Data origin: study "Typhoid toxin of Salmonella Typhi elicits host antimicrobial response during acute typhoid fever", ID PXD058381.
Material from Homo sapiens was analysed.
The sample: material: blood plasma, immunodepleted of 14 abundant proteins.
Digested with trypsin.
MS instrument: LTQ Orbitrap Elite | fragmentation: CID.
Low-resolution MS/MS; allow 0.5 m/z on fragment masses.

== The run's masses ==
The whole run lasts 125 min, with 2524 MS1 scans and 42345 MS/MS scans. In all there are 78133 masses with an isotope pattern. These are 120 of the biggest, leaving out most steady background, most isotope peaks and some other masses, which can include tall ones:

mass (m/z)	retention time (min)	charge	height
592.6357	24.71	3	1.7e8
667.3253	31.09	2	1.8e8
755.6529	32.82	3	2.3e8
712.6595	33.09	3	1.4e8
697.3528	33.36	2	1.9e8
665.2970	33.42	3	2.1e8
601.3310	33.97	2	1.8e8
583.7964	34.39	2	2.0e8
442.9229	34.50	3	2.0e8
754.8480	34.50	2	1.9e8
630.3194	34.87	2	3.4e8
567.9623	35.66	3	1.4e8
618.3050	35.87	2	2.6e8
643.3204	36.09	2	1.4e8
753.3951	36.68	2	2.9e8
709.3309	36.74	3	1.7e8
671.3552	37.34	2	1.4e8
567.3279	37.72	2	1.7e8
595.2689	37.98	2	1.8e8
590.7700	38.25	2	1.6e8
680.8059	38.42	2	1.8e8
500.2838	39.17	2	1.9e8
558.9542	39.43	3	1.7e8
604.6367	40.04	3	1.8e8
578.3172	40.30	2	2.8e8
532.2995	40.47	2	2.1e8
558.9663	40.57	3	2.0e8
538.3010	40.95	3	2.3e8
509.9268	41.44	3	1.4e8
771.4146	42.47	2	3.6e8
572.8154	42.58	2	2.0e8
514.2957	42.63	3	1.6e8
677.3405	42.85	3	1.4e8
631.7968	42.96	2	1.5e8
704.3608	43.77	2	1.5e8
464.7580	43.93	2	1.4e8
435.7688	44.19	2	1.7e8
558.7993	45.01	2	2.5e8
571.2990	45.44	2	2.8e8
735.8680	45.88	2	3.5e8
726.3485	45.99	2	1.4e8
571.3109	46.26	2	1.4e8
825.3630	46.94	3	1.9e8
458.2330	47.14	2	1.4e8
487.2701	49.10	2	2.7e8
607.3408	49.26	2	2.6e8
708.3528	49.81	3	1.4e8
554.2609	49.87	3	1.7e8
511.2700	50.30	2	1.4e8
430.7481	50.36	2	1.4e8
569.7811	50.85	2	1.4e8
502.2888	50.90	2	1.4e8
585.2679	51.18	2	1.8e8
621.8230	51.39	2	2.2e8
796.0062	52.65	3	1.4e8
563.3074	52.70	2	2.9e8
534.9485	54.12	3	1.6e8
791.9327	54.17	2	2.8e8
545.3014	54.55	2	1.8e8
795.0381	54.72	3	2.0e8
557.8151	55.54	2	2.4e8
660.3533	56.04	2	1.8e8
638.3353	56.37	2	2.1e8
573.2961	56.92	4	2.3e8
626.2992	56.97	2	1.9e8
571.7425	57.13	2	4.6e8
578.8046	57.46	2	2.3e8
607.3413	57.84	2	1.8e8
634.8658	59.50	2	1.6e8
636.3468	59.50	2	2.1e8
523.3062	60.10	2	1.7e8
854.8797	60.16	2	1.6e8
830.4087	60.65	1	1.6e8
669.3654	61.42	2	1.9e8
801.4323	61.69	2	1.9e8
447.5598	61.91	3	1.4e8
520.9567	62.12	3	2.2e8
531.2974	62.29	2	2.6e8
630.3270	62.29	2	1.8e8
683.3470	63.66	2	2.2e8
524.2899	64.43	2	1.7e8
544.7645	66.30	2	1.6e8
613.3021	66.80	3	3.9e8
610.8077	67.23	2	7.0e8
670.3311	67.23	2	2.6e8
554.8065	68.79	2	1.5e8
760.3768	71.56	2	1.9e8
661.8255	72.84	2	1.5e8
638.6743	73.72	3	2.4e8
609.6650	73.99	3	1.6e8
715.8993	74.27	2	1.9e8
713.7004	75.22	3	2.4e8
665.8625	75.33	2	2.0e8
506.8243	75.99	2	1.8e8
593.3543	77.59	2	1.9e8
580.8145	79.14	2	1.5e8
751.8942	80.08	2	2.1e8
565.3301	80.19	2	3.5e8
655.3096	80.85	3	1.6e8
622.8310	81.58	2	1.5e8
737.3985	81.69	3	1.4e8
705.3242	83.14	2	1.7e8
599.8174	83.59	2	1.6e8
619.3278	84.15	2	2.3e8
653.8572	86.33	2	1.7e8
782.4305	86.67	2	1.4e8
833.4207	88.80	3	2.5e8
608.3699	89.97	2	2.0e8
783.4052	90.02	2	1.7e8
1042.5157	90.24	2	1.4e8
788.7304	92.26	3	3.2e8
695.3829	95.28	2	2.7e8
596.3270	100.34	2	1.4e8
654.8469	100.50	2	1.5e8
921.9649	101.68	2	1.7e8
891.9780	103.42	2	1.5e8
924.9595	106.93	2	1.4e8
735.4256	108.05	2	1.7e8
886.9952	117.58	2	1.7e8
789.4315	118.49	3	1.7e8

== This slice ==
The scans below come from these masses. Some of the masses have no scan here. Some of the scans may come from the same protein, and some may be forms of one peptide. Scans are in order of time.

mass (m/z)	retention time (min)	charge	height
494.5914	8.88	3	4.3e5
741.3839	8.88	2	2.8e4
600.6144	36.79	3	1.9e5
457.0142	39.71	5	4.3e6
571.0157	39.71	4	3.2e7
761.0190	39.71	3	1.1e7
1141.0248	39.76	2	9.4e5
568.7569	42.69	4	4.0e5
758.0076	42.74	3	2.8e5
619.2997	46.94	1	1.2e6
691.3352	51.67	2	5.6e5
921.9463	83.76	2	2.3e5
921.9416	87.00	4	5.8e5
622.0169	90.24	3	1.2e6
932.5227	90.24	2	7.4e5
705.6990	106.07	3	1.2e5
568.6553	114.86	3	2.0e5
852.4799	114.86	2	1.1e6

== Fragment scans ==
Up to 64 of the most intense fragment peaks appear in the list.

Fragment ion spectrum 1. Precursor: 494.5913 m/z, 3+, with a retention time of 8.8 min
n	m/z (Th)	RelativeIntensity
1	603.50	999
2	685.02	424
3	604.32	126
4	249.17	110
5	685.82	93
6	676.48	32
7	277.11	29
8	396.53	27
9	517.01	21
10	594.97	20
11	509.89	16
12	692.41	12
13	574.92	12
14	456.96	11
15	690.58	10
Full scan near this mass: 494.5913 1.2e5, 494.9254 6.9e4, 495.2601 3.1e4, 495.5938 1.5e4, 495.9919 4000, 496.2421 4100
Assignments:
249.17 → a2
277.11 → b2
396.53 → y7 2+
603.50 → y5
604.32 → y5 M+1
685.02 → y12 2+
690.58 → y6
Interpretation: IYGNQDTSSQLKK
P(correct): 99%
Other contenders: nothing close

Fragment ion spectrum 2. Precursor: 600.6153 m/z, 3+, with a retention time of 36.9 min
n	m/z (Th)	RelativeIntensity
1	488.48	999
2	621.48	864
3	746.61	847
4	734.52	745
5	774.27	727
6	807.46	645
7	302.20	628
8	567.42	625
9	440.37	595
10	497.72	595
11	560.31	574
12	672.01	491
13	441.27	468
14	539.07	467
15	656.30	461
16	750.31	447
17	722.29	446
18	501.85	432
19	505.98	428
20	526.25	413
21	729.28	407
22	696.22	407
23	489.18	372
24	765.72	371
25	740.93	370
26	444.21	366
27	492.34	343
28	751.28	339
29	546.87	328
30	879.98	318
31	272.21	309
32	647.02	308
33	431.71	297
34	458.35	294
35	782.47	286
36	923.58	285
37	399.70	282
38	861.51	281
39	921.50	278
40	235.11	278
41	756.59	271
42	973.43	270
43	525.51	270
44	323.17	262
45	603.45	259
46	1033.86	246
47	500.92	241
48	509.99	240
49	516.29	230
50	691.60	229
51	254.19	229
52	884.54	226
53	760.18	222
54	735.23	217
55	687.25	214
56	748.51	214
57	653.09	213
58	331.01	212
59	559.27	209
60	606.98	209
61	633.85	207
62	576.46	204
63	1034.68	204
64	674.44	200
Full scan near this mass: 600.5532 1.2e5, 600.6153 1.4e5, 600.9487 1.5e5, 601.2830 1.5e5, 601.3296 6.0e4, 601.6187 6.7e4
Assignments:
254.19 → b2
272.21 → y2
302.20 → b5 2+
323.17 → a3
440.37 → b7 2+ or y3-H2O
458.35 → y3
488.48 → b4 or b8-H2O 2+
497.72 → b8 2+
603.45 → b5
621.48 → y4
672.01 → b11 2+
750.31 → y5 or b6
774.27 → y12 2+
807.46 → y6
861.51 → b7-H2O
921.50 → y7
Interpretation: PRPHDFENGEYWPR
P(correct): 99%
Other contenders: nothing close

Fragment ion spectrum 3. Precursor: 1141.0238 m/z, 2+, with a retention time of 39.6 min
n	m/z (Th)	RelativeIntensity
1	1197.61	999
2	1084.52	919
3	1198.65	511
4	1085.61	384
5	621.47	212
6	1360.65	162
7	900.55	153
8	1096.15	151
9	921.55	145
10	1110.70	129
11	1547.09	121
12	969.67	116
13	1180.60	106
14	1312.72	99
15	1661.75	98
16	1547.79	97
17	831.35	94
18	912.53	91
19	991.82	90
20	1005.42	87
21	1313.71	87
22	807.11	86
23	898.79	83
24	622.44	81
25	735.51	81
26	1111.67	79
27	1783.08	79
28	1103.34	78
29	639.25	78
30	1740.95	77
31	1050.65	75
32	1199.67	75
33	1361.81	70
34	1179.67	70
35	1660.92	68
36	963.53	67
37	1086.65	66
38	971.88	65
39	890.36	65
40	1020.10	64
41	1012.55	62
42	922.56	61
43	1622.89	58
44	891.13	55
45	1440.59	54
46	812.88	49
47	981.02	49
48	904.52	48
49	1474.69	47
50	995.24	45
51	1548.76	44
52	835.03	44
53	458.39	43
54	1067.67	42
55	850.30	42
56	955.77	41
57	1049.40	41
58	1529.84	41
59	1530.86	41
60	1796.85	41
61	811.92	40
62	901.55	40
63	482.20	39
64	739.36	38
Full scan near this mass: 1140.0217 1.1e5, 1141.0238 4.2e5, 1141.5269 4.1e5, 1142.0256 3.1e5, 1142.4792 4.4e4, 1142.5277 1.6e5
Relative to scan 2, the neutral mass is about 481.21 Da heavier. Shared peaks include that scan's y3, y4 and y7. Moved by the same mass, divided by the ion's charge: scan 2's b2 to 735.51 (b6 here), b5 to 1084.52 (b9 here), b11 2+ to 912.53 (b15 2+ here).
Assignments:
458.39 → y3
482.20 → b4
621.47 → y4
622.44 → y4 M+1
735.51 → b6
831.35 → b14 2+
900.55 → y14 2+
904.52 → y7-NH3
912.53 → b15 2+
921.55 → y7
922.56 → y7 M+1
969.67 → b8
1050.65 → y8
1067.67 → b9-NH3
1084.52 → b9
1085.61 → b9 M+1
1179.67 → y9-H2O
1180.60 → y9-NH3
1197.61 → y9
1198.65 → y9 M+1
1312.72 → y10
1313.71 → y10 M+1
1360.65 → b11
1361.81 → b11 M+1
1474.69 → b12
1529.84 → y12-NH3
1530.86 → y12-NH3 M+1
1547.09 → y12
1660.92 → b14
Interpretation: AIHC(cam)PRPHDFENGEYWPR
P(correct): 99%
Other contenders: nothing close

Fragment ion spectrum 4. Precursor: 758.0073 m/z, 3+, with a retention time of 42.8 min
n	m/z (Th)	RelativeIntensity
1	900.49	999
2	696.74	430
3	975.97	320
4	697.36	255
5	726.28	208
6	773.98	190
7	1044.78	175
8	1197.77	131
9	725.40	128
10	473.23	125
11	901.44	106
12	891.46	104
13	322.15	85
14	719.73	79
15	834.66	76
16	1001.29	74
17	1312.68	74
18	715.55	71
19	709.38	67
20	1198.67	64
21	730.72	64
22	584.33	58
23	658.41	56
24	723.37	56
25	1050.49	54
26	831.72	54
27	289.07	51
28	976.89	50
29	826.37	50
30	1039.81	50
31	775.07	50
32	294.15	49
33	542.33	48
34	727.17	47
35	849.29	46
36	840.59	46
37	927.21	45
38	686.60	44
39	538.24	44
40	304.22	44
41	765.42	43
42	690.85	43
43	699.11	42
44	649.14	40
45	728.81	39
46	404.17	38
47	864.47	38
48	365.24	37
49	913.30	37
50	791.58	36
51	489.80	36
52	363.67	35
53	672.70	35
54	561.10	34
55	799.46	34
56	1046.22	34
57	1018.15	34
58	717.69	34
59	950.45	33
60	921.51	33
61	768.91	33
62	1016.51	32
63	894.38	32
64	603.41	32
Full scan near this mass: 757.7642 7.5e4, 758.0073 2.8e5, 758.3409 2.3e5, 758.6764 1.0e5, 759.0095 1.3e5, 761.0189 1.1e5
Compared with scan 3, this peptide measures about 9.03 Da lighter. The peaks in common include scan 3's y7, y8, y9, y10 and y14 2+. Moved by the same mass, divided by the ion's charge: scan 3's b4 to 473.23, b6 to 726.28, b14 2+ to 826.37.
Assignments:
294.15 → a3
304.22 → b3-H2O
322.15 → b3
473.23 → b4
538.24 → b9 2+
696.74 → y16 3+
709.38 → b6-NH3
725.40 → y11 2+
726.28 → b6
727.17 → b6 M+1
773.98 → y12 2+
826.37 → b14 2+
891.46 → y14-H2O 2+
900.49 → y14 2+
921.51 → y7
975.97 → y15 2+
1044.78 → y16 2+
1050.49 → y8
1197.77 → y9
1198.67 → y9 M+1
1312.68 → y10
Interpretation: AIHC(triox)PRPHDFENGEYWPR
P(correct): 90%
Other contenders: nothing close

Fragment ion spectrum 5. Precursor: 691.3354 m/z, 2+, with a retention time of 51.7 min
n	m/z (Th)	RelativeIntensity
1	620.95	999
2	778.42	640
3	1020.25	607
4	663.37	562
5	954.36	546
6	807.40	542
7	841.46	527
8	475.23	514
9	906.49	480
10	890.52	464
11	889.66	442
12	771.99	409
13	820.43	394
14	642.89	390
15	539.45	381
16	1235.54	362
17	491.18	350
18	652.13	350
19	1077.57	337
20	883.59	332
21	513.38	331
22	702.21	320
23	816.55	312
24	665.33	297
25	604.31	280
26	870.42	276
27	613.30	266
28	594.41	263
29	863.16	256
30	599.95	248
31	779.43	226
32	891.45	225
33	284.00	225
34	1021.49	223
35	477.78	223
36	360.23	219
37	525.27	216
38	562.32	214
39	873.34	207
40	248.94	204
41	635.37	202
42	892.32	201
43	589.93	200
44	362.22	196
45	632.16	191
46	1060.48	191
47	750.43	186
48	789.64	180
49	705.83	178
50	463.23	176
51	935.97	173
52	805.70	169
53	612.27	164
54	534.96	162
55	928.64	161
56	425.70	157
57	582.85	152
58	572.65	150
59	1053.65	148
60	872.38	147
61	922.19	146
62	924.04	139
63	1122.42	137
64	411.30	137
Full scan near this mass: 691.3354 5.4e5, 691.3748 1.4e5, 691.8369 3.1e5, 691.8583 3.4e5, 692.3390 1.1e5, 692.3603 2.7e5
Assignments:
362.22 → b3
475.23 → y4
539.45 → y10 2+
562.32 → y5
604.31 → b5
620.95 → y11 2+
663.37 → y6
778.42 → y7
779.43 → y7 M+1
820.43 → b7
906.49 → y8
1060.48 → y10-NH3
1077.57 → y10
1122.42 → b10
1235.54 → b11
Interpretation: (fo)-IYGNQDTSSQLK
P(correct): 85%
Other contenders: nothing close

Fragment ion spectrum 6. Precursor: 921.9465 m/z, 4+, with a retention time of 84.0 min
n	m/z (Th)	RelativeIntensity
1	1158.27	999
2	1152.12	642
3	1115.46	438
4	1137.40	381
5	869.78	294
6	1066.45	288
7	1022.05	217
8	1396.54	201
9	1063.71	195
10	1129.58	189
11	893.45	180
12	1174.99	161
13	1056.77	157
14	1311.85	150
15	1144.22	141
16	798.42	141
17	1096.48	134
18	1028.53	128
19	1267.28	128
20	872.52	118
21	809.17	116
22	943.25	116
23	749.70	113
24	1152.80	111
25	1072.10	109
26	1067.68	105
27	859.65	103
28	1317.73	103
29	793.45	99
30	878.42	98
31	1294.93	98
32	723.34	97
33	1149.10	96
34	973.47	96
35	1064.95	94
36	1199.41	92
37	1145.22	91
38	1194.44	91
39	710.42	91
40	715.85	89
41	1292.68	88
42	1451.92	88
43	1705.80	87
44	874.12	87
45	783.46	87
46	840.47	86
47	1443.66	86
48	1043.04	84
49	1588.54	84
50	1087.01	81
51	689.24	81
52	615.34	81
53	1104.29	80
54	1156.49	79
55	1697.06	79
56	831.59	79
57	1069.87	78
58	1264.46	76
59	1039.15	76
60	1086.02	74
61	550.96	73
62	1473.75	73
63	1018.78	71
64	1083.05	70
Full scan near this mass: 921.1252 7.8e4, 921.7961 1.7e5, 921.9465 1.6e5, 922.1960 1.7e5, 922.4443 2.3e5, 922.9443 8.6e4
Assignments:
859.65 → y9
869.78 → y16 2+
973.47 → b17 2+
1063.71 → y11
1104.29 → b19 2+ or b29 3+
1137.40 → b30 3+
1199.41 → y22 2+
Interpretation: NVQFNYPHTSVTDVTQNNFHNYFGGSEIVVAGK isolated at M+1
P(correct): 40%
Other contenders: NVQFNYPHTSVTDVTQN(deam)NFHNYFGGSEIVVAGK, 15%; NVQFNYPHTSVTDVTQNN(deam)FHNYFGGSEIVVAGK, 10%; NVQFNYPHTSVTDVTQNNFHN(deam)YFGGSEIVVAGK, 5%

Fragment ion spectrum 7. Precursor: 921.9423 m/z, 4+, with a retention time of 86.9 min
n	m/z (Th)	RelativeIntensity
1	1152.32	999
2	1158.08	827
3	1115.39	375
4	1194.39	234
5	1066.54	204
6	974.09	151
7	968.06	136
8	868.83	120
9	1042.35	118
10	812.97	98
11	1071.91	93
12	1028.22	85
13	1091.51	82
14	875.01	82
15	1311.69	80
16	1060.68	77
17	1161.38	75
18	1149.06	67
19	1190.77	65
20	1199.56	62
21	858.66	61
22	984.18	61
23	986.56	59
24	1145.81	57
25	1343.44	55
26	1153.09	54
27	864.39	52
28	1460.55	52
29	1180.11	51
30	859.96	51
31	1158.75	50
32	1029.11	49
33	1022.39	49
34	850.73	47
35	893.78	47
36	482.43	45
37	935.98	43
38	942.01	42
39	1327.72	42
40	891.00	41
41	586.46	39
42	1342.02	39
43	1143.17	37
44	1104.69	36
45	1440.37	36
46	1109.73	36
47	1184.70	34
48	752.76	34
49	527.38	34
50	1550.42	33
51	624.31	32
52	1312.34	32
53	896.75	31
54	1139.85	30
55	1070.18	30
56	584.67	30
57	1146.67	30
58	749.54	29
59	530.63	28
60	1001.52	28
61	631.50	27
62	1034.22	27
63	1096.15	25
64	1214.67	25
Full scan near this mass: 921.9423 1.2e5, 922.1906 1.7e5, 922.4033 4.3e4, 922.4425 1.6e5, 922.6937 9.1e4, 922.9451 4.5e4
Assignments:
586.46 → y6
812.97 → y15 2+
868.83 → b22-H2O 3+
875.01 → b22 3+
968.06 → y27-H2O 3+
974.09 → b17 2+ or y27 3+
1042.35 → y19 2+
1066.54 → y29 3+
1071.91 → b28 3+
1091.51 → y20 2+
1115.39 → y30 3+
1149.06 → y21 2+
1152.32 → y31-H2O 3+ or y31-NH3 3+
1158.08 → y31 3+
1199.56 → y22 2+
1311.69 → b22 2+
1343.44 → y25 2+
1550.42 → b27 2+
Interpretation: NVQFNYPHTSVTDVTQN(deam)NFHNYFGGSEIVVAGK
P(correct): 55%
Other contenders: NVQFNYPHTSVTDVTQNN(deam)FHNYFGGSEIVVAGK, 15%; NVQFNYPHTSVTDVTQ(deam)NNFHNYFGGSEIVVAGK, 15%; NVQFNYPHTSVTDVTQNNFHN(deam)YFGGSEIVVAGK, 5%

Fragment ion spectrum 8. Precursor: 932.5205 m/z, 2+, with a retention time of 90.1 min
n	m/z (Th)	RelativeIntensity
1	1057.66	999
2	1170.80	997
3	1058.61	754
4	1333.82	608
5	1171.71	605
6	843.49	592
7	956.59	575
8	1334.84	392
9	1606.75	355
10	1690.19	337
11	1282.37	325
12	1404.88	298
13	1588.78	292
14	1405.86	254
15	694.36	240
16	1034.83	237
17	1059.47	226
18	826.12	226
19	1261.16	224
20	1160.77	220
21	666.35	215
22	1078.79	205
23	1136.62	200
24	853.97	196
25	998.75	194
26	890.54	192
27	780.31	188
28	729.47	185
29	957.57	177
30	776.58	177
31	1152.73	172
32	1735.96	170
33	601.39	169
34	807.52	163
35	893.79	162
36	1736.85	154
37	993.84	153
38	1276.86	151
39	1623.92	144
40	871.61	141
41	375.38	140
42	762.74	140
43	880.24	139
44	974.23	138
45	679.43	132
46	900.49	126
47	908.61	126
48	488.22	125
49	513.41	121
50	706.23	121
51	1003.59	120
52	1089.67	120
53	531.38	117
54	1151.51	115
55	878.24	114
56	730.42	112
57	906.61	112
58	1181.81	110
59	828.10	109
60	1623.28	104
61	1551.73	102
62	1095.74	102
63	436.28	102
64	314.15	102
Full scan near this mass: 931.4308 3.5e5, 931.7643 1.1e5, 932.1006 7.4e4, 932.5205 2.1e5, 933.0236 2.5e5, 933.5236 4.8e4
Assignments:
375.38 → y3
488.22 → y4
513.41 → b4-H2O
531.38 → b4
601.39 → y5
666.35 → a5
694.36 → b5
729.47 → y6
730.42 → y6 M+1
807.52 → b6
843.49 → y7
890.54 → b7-H2O
908.61 → b7
956.59 → y8
957.57 → y8 M+1
1003.59 → b8-H2O
1057.66 → y9
1058.61 → y9 M+1
1152.73 → y10-H2O
1170.80 → y10
1171.71 → y10 M+1
1333.82 → y11
1334.84 → y11 M+1
1404.88 → y12
1405.86 → y12 M+1
1735.96 → y14
1736.85 → y14 M+1
Interpretation: KLW(diox)AYLTINQLLAER
P(correct): 90%
Other contenders: nothing close

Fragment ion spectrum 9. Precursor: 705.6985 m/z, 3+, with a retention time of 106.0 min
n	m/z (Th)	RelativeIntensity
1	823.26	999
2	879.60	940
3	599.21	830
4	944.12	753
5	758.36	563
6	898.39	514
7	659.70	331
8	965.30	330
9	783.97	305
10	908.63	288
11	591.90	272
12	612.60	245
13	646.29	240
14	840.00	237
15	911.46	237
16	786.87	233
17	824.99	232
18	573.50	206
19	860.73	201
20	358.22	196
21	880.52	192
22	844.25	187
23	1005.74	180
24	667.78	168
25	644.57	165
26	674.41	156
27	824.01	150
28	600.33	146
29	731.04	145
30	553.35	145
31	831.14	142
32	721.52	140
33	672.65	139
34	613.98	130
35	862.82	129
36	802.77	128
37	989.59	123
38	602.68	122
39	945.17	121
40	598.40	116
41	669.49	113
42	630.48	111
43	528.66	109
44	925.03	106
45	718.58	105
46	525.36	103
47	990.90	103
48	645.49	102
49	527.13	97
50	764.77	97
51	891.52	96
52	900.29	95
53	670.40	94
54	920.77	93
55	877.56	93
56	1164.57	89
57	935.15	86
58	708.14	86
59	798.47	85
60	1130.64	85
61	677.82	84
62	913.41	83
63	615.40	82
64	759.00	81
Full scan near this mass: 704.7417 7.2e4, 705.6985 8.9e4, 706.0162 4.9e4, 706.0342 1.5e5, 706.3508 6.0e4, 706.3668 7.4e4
Assignments:
358.22 → b3
598.40 → b10 2+
602.68 → y10 2+
659.70 → y11 2+
708.14 → y6
758.36 → y13 2+
798.47 → b7
823.26 → y7 or y14 2+
879.60 → y15 2+
911.46 → b8
944.12 → y16 2+
Interpretation: DLEIEVVLFHPN(deam)YNINGK
P(correct): 45%
Other contenders: DLEIEVVLFHPNYNIN(deam)GK, 30%; DLEIEVVLFHPNYN(deam)INGK, 10%

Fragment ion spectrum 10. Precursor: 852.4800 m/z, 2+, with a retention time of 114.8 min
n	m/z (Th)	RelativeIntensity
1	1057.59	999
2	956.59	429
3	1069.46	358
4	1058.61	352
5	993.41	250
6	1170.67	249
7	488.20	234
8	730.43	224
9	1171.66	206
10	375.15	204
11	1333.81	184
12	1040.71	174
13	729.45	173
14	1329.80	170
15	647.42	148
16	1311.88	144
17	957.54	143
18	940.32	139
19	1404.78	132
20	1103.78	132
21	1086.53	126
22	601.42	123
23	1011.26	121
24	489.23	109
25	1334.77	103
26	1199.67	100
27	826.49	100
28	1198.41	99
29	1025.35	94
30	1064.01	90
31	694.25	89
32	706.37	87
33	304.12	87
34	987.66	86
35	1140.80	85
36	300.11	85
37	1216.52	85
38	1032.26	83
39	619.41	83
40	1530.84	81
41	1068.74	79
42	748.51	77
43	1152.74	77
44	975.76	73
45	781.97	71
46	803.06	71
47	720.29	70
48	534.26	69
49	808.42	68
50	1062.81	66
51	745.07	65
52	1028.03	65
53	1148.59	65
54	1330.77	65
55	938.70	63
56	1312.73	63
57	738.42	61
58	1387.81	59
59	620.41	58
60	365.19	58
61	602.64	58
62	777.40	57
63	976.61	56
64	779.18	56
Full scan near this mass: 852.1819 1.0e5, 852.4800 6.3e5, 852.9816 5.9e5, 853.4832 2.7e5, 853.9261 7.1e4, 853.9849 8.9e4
Against scan 8, this peptide measures about 160.08 Da lighter. The peaks in common include that scan's y4, y5, y6, y8, y9, y10, y11 and y12. Moved by the same mass: scan 8's b5 to 534.26 (b4 here), b6 to 647.42 (b5 here), b7 to 748.51 (b6 here).
Assignments:
300.11 → b2
304.12 → y2
375.15 → y3
488.20 → y4
534.26 → b4
601.42 → y5
619.41 → a5
647.42 → b5
729.45 → y6
730.43 → b6-H2O
748.51 → b6
826.49 → y7-NH3
938.70 → y8-H2O
956.59 → y8
1057.59 → y9
1058.61 → y9 M+1
1086.53 → b9-NH3
1152.74 → y10-H2O
1170.67 → y10
1171.66 → y10 M+1
1199.67 → b10-NH3
1329.80 → b11
1330.77 → b11 M+1
1333.81 → y11
1334.77 → y11 M+1
1387.81 → y12-NH3
1404.78 → y12
Interpretation: LWAYLTINQLLAER
P(correct): 99%
Other contenders: nothing close

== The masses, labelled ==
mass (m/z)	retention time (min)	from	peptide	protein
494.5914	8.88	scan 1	IYGNQDTSSQLKK	ITIH2
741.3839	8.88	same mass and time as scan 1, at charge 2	IYGNQDTSSQLKK	ITIH2
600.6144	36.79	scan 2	PRPHDFENGEYWPR	CFB
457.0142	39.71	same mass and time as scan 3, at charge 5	AIHC(cam)PRPHDFENGEYWPR	CFB
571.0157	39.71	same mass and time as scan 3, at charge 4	AIHC(cam)PRPHDFENGEYWPR	CFB
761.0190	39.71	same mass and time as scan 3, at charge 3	AIHC(cam)PRPHDFENGEYWPR	CFB
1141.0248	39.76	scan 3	AIHC(cam)PRPHDFENGEYWPR	CFB
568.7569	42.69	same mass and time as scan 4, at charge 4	AIHC(triox)PRPHDFENGEYWPR	CFB
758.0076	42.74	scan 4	AIHC(triox)PRPHDFENGEYWPR	CFB
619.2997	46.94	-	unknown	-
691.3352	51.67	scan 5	(fo)-IYGNQDTSSQLK	ITIH2
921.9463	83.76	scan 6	NVQFNYPHTSVTDVTQNNFHNYFGGSEIVVAGK isolated at M+1 (only a guess)	ITIH2, if the peptide is right
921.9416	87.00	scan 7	NVQFNYPHTSVTDVTQN(deam)NFHNYFGGSEIVVAGK (site uncertain)	ITIH2
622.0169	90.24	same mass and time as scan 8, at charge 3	KLW(diox)AYLTINQLLAER	ITIH2
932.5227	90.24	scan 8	KLW(diox)AYLTINQLLAER	ITIH2
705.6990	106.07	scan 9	DLEIEVVLFHPN(deam)YNINGK (only a guess)	CFB, if the peptide is right
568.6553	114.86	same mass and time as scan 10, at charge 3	LWAYLTINQLLAER	ITIH2
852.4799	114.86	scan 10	LWAYLTINQLLAER	ITIH2

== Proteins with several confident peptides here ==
- Scans 1, 5, 7, 8 and 10: 5 peptides of Inter-alpha-trypsin inhibitor heavy chain H2 (ITIH2, P19823). These scans cover residues 476-488, 500-532 and 582-596 of its 946 residues. Scan 6 may belong here too.
- Scans 2, 3 and 4: 2 peptides of Complement factor B (CFB, P00751). These scans cover residues 100-117 of its 764 residues. Scan 9 may belong here too.